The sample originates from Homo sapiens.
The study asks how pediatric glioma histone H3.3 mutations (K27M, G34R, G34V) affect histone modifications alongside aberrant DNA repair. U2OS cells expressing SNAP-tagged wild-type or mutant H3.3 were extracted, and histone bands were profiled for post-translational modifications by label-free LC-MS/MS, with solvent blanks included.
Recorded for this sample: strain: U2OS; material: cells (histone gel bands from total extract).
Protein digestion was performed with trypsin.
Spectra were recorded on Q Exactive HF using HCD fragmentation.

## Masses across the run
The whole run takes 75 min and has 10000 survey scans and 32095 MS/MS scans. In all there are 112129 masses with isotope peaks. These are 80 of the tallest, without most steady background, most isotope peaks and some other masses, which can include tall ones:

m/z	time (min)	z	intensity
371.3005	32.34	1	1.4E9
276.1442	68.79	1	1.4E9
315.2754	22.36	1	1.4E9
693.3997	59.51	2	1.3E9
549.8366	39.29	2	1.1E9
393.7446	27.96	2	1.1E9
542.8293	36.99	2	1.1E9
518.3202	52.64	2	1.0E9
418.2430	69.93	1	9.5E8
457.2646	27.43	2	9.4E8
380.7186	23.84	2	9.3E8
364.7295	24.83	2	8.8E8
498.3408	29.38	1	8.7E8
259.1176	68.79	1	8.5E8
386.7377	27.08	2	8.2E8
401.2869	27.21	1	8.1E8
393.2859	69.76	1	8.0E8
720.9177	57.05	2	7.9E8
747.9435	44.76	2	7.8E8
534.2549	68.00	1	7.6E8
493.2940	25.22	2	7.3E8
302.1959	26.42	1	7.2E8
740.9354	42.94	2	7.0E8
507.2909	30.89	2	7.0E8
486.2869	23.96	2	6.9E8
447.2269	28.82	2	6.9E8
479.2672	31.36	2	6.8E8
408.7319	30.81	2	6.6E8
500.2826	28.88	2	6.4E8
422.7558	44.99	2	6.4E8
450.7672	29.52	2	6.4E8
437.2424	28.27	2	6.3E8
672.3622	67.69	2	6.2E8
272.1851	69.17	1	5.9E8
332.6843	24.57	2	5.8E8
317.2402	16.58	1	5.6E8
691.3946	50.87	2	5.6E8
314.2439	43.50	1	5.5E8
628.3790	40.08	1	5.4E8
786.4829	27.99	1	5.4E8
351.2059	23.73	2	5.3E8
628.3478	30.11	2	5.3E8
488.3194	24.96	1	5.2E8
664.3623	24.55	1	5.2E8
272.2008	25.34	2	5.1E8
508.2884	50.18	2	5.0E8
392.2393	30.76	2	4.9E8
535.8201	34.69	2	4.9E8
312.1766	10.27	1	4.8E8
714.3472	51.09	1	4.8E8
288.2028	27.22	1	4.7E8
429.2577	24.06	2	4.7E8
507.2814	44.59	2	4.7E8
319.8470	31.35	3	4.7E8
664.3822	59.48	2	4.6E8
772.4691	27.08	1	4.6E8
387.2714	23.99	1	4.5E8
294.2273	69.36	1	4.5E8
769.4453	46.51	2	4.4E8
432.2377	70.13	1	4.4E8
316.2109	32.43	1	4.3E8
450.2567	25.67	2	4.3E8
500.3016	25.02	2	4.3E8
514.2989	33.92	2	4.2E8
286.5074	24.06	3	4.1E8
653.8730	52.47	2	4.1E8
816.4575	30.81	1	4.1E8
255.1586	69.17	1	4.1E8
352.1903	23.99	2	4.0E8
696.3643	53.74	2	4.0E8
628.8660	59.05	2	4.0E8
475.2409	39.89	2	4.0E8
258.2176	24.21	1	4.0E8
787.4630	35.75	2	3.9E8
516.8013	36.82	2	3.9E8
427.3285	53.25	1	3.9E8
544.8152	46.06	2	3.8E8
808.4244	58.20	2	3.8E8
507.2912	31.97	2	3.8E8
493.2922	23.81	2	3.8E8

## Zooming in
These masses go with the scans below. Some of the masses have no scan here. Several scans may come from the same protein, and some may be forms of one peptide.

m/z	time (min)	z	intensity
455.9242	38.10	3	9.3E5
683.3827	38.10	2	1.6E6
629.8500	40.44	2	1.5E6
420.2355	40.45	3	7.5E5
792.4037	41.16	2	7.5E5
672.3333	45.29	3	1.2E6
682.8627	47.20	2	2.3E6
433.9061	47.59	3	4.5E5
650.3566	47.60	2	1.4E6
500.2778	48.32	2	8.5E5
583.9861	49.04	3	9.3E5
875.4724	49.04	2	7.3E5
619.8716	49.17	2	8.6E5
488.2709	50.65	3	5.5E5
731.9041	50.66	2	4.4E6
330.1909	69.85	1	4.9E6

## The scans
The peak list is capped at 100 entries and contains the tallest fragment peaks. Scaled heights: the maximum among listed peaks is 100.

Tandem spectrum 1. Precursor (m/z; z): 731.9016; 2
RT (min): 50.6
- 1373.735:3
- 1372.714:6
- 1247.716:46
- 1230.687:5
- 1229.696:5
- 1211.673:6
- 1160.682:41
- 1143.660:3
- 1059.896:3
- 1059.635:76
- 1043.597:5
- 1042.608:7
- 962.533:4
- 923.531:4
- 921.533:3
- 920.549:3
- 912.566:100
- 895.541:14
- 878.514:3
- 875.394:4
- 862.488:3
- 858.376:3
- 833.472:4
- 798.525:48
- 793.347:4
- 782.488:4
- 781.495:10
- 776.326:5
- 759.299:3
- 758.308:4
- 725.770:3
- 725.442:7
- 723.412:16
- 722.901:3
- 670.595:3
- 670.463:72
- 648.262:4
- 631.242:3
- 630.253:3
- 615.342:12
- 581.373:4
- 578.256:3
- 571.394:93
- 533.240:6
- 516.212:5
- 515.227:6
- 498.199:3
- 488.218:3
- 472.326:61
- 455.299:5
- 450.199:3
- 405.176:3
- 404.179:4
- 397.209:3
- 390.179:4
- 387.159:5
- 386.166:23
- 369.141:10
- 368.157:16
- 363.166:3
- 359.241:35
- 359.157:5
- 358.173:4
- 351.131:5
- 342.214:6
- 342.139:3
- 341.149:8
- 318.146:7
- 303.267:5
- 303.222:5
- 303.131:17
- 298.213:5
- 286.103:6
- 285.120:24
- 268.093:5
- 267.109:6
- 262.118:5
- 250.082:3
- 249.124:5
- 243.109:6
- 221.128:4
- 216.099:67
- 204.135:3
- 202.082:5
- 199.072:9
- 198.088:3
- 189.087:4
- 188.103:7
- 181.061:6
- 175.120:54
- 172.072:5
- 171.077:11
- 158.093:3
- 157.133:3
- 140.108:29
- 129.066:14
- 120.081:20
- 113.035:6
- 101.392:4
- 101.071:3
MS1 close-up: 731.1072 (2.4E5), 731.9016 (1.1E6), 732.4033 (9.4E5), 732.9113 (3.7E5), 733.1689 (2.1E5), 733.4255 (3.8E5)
Assigned peaks: 175.120: y1 +R | 359.241: y2 +K(+56.03) | 472.326: y3 +L | 571.394: y4 +V | 670.463: y5 +V | 798.525: y6 +Q | 912.566: y7 +N | 1059.635: y8 +F | 1160.682: y9 +T | 1247.716: y10 +S | 216.099: b2 +TN | 303.131: b3 +S | 404.179: b4 +T | 793.347: b7 +FNQ | 158.093: y1-NH3 | 342.214: y2-NH3 | 455.299: y3-NH3 | 781.495: y6-NH3 | 895.541: y7-NH3 | 1042.608: y8-NH3 | 1143.660: y9-NH3 | 1229.696: y10-H2O | 1230.687: y10-NH3 | 198.088: b2-H2O | 199.072: b2-NH3 | 285.120: b3-H2O | 286.103: b3-NH3 | 386.166: b4-H2O | 533.240: b5-H2O | 648.262: b6-NH3 | 776.326: b7-NH3 | 875.394: b8-NH3 | 188.103: a2 | 722.901: p-H2O++ | 171.077: internal ST-H2O | 189.087: internal ST | 202.082: internal NS | 221.128: internal TF-CO | 243.109: internal NQ | 249.124: internal TF | 262.118: internal FN | 298.213: internal LK(+56.03) | 363.166: internal TFN | 390.179: internal FNQ | 450.199: internal NSTF | 101.071: immonium Q | 120.081: immonium F
Top candidate: TNSTFNQVVLK(+56.03)R
How sure: fairly high, 90%
Other candidates: none close

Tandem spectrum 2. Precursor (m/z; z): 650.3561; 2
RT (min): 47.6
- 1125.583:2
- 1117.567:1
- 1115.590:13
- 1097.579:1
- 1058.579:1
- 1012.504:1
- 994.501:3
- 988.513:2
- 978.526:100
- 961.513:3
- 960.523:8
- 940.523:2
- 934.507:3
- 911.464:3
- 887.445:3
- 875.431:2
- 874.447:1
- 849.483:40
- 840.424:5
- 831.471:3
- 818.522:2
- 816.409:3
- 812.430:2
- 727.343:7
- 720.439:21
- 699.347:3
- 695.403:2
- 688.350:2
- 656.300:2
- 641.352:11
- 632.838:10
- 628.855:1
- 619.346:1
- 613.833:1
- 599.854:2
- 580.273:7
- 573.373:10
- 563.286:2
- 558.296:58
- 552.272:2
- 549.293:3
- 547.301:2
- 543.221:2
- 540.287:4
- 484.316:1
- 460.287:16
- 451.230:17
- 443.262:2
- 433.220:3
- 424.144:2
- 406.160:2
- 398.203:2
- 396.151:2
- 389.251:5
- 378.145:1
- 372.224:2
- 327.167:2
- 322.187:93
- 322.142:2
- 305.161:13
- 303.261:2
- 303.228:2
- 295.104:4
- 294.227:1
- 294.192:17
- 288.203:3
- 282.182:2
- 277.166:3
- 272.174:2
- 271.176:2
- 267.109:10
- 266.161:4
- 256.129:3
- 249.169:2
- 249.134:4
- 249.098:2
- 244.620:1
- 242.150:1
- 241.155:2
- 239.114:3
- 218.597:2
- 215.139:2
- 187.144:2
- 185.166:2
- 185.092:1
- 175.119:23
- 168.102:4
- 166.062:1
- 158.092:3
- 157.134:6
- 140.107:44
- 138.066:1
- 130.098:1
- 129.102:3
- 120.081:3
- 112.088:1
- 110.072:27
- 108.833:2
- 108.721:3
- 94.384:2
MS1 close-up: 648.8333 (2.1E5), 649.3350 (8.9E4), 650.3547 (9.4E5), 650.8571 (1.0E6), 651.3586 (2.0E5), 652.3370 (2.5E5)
Assigned peaks: 175.119: y1 +R | 288.203: y2 +I | 389.251: y3 +T | 460.287: y4 +A | 573.373: y5 +I | 720.439: y6 +F | 849.483: y7 +E | 978.526: y8 +E | 1115.590: y9 +H | 558.296: y9++ | 322.187: b2 +K(+56.03)H | 451.230: b3 +E | 580.273: b4 +E | 727.343: b5 +F | 840.424: b6 +I | 911.464: b7 +A | 1012.504: b8 +T | 158.092: y1-NH3 | 271.176: y2-NH3 | 372.224: y3-NH3 | 443.262: y4-NH3 | 831.471: y7-H2O | 960.523: y8-H2O | 1097.579: y9-H2O | 549.293: y9-H2O++ | 305.161: b2-NH3 | 433.220: b3-H2O | 994.501: b8-H2O | 157.134: a1 | 294.192: a2 | 699.347: a5 | 812.430: a6 | 641.352: p-H2O++ | 187.144: internal TI-CO | 215.139: internal TI | 239.114: internal HE-CO | 249.098: internal HE-H2O | 267.109: internal HE | 396.151: internal HEE | 406.160: internal EEF | 543.221: internal HEEF | 110.072: immonium H | 112.088: immonium R-NH3 | 120.081: immonium F
Top candidate: K(+56.03)HEEFIATIR
How sure: fairly high, 85%
Other candidates: none close

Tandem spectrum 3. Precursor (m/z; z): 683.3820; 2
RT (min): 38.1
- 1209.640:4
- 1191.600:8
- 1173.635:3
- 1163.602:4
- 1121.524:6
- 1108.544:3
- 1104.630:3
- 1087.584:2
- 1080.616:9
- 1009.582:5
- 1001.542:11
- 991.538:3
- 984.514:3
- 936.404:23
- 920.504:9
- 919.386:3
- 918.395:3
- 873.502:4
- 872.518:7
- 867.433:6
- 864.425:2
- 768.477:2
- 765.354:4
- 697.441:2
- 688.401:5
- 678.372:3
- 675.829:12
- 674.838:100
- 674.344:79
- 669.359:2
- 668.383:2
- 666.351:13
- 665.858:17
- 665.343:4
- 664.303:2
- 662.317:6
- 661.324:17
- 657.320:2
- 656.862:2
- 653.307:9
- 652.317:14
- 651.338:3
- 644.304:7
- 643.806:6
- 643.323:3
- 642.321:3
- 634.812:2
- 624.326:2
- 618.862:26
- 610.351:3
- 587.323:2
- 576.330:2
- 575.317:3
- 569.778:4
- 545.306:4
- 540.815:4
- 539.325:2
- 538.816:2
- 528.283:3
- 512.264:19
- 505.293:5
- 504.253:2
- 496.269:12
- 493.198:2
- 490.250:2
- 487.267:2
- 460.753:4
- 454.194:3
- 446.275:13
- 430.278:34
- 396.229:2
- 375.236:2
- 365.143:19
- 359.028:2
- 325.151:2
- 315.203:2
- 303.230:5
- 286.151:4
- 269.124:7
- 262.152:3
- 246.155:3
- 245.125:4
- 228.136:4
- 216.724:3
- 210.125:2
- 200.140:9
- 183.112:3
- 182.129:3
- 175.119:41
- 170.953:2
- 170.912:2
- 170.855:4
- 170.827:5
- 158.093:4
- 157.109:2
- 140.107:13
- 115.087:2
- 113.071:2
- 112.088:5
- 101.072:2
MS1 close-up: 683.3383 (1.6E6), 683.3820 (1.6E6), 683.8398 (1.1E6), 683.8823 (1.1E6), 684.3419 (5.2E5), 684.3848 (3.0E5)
Assigned peaks: 175.119: y1 +R | 262.152: y2 +S | 375.236: y3 +I | 446.275: y4 +A | 575.317: y5 +E | 688.401: y6 +L | 872.518: y7 +K(+56.03) | 1009.582: y8 +H | 505.293: y8++ | 1080.616: y9 +A | 540.815: y9++ | 618.862: y10++ +R | 286.151: b2 +ER | 678.372: b5 +AHK(+56.03) | 396.229: b6++ +L | 920.504: b7 +E | 460.753: b7++ | 991.538: b8 +A | 496.269: b8++ | 1104.630: b9 +I | 157.109: y1-H2O | 158.093: y1-NH3 | 245.125: y2-NH3 | 610.351: y10-NH3++ | 269.124: b2-NH3 | 487.267: b8-H2O++ | 1087.584: b9-NH3 | 1173.635: b10-H2O | 587.323: b10-H2O++ | 112.088: immonium R-NH3
Top candidate: ERAHK(+56.03)LEAISR
How sure: fairly high, 90%
Other candidates: none close

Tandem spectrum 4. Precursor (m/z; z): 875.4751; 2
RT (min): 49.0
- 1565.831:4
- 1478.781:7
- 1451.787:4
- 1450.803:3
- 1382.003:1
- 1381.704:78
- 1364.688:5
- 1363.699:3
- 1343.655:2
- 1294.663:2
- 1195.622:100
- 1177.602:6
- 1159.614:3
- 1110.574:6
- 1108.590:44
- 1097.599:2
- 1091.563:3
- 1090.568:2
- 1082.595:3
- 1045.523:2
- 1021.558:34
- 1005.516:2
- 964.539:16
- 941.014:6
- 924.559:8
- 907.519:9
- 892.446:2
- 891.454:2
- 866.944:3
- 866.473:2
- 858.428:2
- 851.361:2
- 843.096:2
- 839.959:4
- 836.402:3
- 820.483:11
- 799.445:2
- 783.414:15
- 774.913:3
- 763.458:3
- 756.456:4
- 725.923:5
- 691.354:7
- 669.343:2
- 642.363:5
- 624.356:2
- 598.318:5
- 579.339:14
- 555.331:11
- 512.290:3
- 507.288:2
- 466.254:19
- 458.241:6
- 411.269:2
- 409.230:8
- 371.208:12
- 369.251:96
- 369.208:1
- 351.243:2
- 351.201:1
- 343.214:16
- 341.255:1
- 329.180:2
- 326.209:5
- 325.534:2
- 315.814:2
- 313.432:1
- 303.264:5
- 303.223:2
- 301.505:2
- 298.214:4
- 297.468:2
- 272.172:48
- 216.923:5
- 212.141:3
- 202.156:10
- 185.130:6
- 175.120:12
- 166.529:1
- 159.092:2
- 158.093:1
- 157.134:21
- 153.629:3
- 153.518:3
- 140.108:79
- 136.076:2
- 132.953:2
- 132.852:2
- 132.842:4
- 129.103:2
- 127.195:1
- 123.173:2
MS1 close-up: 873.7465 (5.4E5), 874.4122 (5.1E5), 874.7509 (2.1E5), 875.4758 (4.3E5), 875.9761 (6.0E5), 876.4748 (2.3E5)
Assigned peaks: 175.120: y1 +R | 272.172: y2 +P | 409.230: y3 +H | 466.254: y4 +G | 579.339: y5 +L | 763.458: y6 +K(+56.03) | 820.483: y7 +G | 907.519: y8 +S | 964.539: y9 +G | 1021.558: y10 +G | 1108.590: y11 +S | 1195.622: y12 +S | 598.318: y12++ | 1381.704: y13 +W | 691.354: y13++ | 1565.831: y14 +K(+56.03) | 783.414: y14++ | 839.959: y15++ +L | 185.130: b2 +AL | 369.251: b3 +K(+56.03) | 555.331: b4 +W | 642.363: b5 +S | 1478.781: b14 | 158.093: y1-NH3 | 1091.563: y11-NH3 | 1177.602: y12-H2O | 1363.699: y13-H2O | 1364.688: y13-NH3 | 351.243: b3-H2O | 624.356: b5-H2O | 157.134: a2 | 341.255: a3 | 866.473: p-H2O++ | 298.214: internal LK(+56.03) | 343.214: internal K(+56.03)W-CO | 371.208: internal K(+56.03)W | 458.241: internal K(+56.03)WS | 159.092: immonium W
Top candidate: ALK(+56.03)WSSGGSGK(+56.03)LGHPR
How sure: fairly high, 90%
Other candidates: none close

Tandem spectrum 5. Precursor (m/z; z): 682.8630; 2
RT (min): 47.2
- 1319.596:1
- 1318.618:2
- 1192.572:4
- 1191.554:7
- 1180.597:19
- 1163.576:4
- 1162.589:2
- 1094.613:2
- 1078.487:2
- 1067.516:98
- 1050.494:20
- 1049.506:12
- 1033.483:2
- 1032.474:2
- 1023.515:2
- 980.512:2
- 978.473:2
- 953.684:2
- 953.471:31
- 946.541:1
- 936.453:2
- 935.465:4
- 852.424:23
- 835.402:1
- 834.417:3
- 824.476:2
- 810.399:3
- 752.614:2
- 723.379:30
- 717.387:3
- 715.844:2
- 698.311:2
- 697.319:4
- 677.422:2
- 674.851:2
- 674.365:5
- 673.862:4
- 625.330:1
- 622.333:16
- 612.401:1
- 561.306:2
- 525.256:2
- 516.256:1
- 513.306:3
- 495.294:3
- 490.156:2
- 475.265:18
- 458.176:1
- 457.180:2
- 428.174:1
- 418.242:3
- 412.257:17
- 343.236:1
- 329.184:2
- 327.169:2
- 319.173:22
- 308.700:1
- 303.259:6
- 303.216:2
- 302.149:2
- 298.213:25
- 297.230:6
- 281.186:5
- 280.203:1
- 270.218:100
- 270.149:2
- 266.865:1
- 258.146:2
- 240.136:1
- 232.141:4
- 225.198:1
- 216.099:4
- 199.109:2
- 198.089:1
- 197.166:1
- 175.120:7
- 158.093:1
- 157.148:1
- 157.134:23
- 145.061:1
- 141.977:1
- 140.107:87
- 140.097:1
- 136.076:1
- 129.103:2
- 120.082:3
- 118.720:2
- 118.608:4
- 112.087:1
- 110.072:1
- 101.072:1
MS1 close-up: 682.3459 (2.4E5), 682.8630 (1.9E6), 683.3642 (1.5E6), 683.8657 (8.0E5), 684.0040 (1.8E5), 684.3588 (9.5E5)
Assigned peaks: 175.120: y1 +R | 232.141: y2 +G | 319.173: y3 +S | 418.242: y4 +V | 475.265: y5 +G | 622.333: y6 +F | 723.379: y7 +T | 852.424: y8 +E | 953.471: y9 +T | 1067.516: y10 +N | 1180.597: y11 +L | 298.213: b2 +K(+56.03)L | 412.257: b3 +N | 513.306: b4 +T | 158.093: y1-NH3 | 302.149: y3-NH3 | 834.417: y8-H2O | 835.402: y8-NH3 | 935.465: y9-H2O | 936.453: y9-NH3 | 1049.506: y10-H2O | 1050.494: y10-NH3 | 525.256: y10-H2O++ | 1162.589: y11-H2O | 1163.576: y11-NH3 | 280.203: b2-H2O | 281.186: b2-NH3 | 495.294: b4-H2O | 157.134: a1 | 270.218: a2 | 673.862: p-H2O++ | 145.061: internal SG | 198.089: internal NT-H2O | 216.099: internal NT | 329.184: internal LNT | 112.087: immonium R-NH3 | 120.082: immonium F | 674.365: p-H2O++ M+1
Top candidate: K(+56.03)LNTETFGVSGR
How sure: fairly high, 85%
Other candidates: none close

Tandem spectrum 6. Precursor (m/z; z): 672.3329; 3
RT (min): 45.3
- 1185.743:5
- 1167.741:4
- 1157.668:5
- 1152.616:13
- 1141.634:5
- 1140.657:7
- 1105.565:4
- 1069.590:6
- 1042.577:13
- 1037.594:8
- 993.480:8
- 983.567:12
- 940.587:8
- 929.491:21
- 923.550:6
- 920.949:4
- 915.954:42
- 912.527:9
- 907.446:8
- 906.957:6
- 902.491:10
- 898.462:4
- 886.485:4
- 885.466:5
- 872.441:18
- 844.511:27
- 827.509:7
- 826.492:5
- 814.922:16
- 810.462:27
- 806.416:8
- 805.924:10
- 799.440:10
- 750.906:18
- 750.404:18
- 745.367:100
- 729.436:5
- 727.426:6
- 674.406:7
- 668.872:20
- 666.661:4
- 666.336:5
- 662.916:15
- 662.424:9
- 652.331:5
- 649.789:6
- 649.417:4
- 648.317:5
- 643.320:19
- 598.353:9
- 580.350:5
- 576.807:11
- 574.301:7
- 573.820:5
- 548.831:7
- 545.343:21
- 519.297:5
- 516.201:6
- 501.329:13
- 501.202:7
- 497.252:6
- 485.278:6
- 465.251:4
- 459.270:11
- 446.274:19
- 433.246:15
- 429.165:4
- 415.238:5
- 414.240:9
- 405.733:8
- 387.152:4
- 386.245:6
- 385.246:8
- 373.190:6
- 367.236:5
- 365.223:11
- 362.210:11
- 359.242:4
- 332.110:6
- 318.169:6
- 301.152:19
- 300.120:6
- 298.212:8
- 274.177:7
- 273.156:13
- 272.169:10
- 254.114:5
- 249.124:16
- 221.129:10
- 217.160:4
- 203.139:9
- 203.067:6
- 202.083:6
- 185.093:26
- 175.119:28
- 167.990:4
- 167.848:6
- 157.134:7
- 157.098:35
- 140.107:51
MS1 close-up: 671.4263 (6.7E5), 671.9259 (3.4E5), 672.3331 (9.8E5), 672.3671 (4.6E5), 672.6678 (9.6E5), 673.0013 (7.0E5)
Assigned peaks: 175.119: y1 +R | 359.242: y2 +K(+56.03) | 446.274: y3 +S | 545.343: y4 +V | 810.462: y6 +HQ | 405.733: y6++ | 923.550: y7 +L | 1037.594: y8 +N | 519.297: y8++ | 1152.616: y9 +D | 576.807: y9++ | 668.872: y10++ +K(+56.03) | 750.404: y11++ +Y | 814.922: y12++ +E | 872.441: y13++ +D | 915.954: y14++ +S | 643.320: y15+++ +P | 185.093: b2 +SP | 387.152: b4 +SD | 516.201: b5 +E | 920.949: b15++ | 805.924: y12-H2O++ | 806.416: y12-NH3++ | 906.957: y14-H2O++ | 907.446: y14-NH3++ | 254.114: b3-H2O | 157.098: a2 | 666.336: p-H2O+++ | 666.661: p-NH3+++ | 300.120: internal PSD | 332.110: internal SDE | 429.165: internal PSDE | 750.906: y11++ M+1
Top candidate: SPSDEYK(+56.03)DNLHQVSK(+56.03)R
How sure: fairly high, 90%
Other candidates: none close

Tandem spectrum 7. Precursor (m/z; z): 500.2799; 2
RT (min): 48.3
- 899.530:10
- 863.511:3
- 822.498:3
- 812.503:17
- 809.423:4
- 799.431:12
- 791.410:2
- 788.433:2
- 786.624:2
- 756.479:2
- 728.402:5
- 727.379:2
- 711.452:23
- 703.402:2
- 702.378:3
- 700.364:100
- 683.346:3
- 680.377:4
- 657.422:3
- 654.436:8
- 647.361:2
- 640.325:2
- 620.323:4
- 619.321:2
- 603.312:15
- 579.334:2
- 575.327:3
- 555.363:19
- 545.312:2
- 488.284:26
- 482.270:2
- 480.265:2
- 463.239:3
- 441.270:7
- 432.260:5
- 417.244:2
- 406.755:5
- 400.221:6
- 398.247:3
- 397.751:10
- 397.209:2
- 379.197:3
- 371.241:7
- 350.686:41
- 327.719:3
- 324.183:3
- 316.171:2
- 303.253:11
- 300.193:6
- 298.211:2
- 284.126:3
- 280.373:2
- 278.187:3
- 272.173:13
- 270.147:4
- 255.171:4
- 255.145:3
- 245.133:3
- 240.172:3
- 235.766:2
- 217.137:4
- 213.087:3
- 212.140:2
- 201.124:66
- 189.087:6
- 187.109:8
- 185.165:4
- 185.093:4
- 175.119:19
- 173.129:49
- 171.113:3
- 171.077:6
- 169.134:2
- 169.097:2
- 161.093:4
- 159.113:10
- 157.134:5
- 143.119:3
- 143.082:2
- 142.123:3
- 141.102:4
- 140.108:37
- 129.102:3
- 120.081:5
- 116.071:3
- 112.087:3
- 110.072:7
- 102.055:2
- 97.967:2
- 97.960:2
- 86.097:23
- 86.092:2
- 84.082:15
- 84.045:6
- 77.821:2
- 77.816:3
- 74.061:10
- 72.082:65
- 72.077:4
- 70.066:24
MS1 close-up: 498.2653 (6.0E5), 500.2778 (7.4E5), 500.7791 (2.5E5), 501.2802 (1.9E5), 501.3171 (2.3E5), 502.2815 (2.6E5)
Assigned peaks: 175.119: y1 +R | 417.244: y3 +LE | 488.284: y4 +A | 603.312: y5 +D | 700.364: y6 +P | 350.686: y6++ | 799.431: y7 +V | 400.221: y7++ | 201.124: b2 +SL | 300.193: b3 +V | 173.129: a2 | 185.093: internal PD-CO | 213.087: internal PD | 284.126: internal PDA | 397.209: internal PDAL | 70.066: immonium P | 72.082: immonium V | 84.045: immonium E-H2O | 86.097: immonium L/I | 102.055: immonium E | 112.087: immonium R-NH3
Top candidate: SLVPDALER
How sure: medium, 70%
Other candidates: none close

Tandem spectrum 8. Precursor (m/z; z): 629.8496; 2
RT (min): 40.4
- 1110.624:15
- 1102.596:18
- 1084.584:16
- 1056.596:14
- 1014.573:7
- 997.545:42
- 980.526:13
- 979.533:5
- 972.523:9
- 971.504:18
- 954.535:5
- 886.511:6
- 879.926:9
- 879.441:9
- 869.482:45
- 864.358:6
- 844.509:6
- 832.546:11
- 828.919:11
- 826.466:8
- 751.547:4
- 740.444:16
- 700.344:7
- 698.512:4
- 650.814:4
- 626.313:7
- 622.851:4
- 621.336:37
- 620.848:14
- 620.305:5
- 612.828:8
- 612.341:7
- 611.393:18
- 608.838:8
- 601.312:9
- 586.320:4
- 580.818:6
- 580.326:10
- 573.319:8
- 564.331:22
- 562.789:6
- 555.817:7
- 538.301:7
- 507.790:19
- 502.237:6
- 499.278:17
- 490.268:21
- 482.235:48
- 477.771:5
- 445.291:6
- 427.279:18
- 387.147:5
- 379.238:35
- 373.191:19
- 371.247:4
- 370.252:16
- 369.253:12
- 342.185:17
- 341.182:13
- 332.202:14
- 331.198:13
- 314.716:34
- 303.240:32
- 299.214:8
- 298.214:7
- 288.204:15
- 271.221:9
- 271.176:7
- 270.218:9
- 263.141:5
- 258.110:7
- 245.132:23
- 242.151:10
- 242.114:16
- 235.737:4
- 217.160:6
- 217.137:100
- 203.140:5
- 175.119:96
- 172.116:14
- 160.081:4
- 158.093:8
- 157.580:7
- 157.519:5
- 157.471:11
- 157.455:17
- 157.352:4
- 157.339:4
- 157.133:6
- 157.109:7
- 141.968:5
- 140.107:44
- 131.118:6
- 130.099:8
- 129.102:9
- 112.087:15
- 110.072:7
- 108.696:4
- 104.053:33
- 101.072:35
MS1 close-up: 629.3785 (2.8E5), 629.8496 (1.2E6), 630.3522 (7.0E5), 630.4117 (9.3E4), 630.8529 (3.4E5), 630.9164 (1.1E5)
Assigned peaks: 175.119: y1 +R | 288.204: y2 +L | 314.716: y4++ +K(+56.03)R | 379.238: y5++ +E | 886.511: y6 +E | 1014.573: y7 +Q | 507.790: y7++ | 564.331: y8++ +L | 245.132: b2 +ML | 373.191: b3 +Q | 502.237: b4 +E | 971.504: b7 +EK(+56.03)R | 1084.584: b8 +L | 157.109: y1-H2O | 158.093: y1-NH3 | 271.176: y2-NH3 | 427.279: y3-NH3 | 611.393: y4-NH3 | 740.444: y5-NH3 | 869.482: y6-NH3 | 997.545: y7-NH3 | 499.278: y7-NH3++ | 1110.624: y8-NH3 | 555.817: y8-NH3++ | 217.137: a2 | 1056.596: a8 | 620.848: p-H2O++ | 621.336: p-NH3++ | 242.151: internal LQ | 258.110: internal QE | 101.072: immonium Q | 104.053: immonium M | 112.087: immonium R-NH3
Top candidate: MLQEEK(+56.03)RLR
How sure: fairly high, 90%
Other candidates: none close

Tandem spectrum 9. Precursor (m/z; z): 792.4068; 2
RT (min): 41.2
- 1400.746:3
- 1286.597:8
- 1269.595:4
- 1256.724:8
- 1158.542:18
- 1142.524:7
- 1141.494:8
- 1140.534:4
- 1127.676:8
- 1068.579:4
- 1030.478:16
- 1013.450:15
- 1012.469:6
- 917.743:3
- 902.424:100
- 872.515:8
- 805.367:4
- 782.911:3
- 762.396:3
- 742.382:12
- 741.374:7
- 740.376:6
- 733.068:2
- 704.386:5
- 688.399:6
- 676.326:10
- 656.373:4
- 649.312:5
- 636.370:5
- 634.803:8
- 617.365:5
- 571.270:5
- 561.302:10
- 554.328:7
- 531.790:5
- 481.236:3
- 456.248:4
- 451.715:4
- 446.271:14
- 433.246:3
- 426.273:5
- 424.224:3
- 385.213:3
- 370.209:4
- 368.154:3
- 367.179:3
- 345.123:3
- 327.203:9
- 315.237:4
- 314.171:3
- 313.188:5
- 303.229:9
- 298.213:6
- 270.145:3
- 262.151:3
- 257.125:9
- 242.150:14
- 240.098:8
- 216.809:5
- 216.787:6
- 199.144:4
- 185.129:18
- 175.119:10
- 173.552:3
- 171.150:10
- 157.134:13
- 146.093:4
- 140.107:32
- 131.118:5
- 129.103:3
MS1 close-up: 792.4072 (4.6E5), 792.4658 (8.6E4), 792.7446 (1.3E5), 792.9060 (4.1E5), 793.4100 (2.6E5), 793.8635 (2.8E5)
Assigned peaks: 175.119: y1 +R | 446.271: y3 +SK(+56.03) | 561.302: y4 +D | 676.326: y5 +D | 805.367: y6 +E | 902.424: y7 +P | 451.715: y7++ | 1030.478: y8 +Q | 1158.542: y9 +Q | 1286.597: y10 +Q | 185.129: b2 +AL | 298.213: b3 +L | 426.273: b4 +Q | 554.328: b5 +Q | 1012.469: y8-H2O | 1013.450: y8-NH3 | 1140.534: y9-H2O | 634.803: y10-H2O++ | 157.134: a2 | 242.150: internal LQ | 257.125: internal QQ | 370.209: internal LQQ
Top candidate: ALLQQQPEDDSK(+56.03)R
How sure: fairly high, 90%
Other candidates: none close

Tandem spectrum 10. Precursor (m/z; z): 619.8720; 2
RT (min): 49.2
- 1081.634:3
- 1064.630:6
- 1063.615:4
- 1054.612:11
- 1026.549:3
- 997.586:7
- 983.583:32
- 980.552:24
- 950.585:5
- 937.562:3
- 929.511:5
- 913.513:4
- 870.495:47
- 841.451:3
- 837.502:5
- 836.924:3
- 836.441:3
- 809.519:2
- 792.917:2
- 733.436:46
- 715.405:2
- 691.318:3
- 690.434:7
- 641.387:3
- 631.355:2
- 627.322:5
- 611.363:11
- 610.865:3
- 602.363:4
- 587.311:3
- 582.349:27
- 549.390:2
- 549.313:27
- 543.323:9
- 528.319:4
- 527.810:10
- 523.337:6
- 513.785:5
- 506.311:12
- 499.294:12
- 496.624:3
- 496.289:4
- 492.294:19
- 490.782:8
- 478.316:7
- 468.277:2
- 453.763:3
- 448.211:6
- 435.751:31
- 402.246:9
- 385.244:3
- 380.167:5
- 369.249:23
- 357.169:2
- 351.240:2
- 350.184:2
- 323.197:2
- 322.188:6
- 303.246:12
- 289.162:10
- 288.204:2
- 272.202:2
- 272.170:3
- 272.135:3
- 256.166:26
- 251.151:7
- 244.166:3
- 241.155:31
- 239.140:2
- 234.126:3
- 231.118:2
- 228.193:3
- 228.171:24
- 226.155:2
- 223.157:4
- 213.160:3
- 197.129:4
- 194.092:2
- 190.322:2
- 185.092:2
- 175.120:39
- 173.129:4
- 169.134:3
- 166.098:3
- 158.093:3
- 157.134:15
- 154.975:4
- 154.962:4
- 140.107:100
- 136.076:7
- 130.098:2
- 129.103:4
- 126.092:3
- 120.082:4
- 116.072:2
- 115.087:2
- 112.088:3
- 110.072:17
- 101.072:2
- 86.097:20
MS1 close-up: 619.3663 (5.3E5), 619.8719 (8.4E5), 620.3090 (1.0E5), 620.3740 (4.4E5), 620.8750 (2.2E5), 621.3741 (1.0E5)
Assigned peaks: 175.120: y1 +R | 289.162: y2 +N | 402.246: y3 +L | 549.313: y4 +F | 733.436: y5 +K(+56.03) | 870.495: y6 +H | 435.751: y6++ | 983.583: y7 +L | 492.294: y7++ | 1054.612: y8 +A | 527.810: y8++ | 256.166: b2 +K(+56.03)A | 369.249: b3 +L | 506.311: b4 +H | 690.434: b5 +K(+56.03) | 837.502: b6 +F | 950.585: b7 +L | 1064.630: b8 +N | 158.093: y1-NH3 | 272.135: y2-NH3 | 239.140: b2-NH3 | 351.240: b3-H2O | 157.134: a1 | 228.171: a2 | 478.316: a4 | 610.865: p-H2O++ | 611.363: p-NH3++ | 223.157: internal LH-CO | 251.151: internal LH | 322.188: internal HK(+56.03) | 86.097: immonium L/I | 110.072: immonium H | 112.088: immonium R-NH3 | 120.082: immonium F
Top candidate: K(+56.03)ALHK(+56.03)FLNR
How sure: fairly high, 85%
Other candidates: none close

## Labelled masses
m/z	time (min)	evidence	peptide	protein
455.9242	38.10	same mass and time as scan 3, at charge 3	ERAHK(+56.03)LEAISR	CCNY
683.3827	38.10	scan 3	ERAHK(+56.03)LEAISR	CCNY
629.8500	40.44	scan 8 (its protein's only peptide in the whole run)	MLQEEK(+56.03)RLR	CCDC51 (rests on one peptide)
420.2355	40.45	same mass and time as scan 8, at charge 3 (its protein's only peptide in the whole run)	MLQEEK(+56.03)RLR	CCDC51 (rests on one peptide)
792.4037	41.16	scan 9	ALLQQQPEDDSK(+56.03)R	SRP68
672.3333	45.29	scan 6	SPSDEYK(+56.03)DNLHQVSK(+56.03)R	MRTO4
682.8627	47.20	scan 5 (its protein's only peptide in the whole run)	K(+56.03)LNTETFGVSGR	LSM14B (rests on one peptide)
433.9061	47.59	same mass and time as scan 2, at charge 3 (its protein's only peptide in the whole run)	K(+56.03)HEEFIATIR	ZC2HC1A (rests on one peptide)
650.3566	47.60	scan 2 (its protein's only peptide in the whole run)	K(+56.03)HEEFIATIR	ZC2HC1A (rests on one peptide)
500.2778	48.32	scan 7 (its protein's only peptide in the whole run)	SLVPDALER (uncertain)	SRR, if the peptide is right (rests on one peptide)
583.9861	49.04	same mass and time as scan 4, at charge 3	ALK(+56.03)WSSGGSGK(+56.03)LGHPR	GET4
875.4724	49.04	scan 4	ALK(+56.03)WSSGGSGK(+56.03)LGHPR	GET4
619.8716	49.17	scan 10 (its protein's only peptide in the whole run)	K(+56.03)ALHK(+56.03)FLNR	SNX7 (rests on one peptide)
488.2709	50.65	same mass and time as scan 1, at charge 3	TNSTFNQVVLK(+56.03)R	RPL18
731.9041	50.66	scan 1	TNSTFNQVVLK(+56.03)R	RPL18
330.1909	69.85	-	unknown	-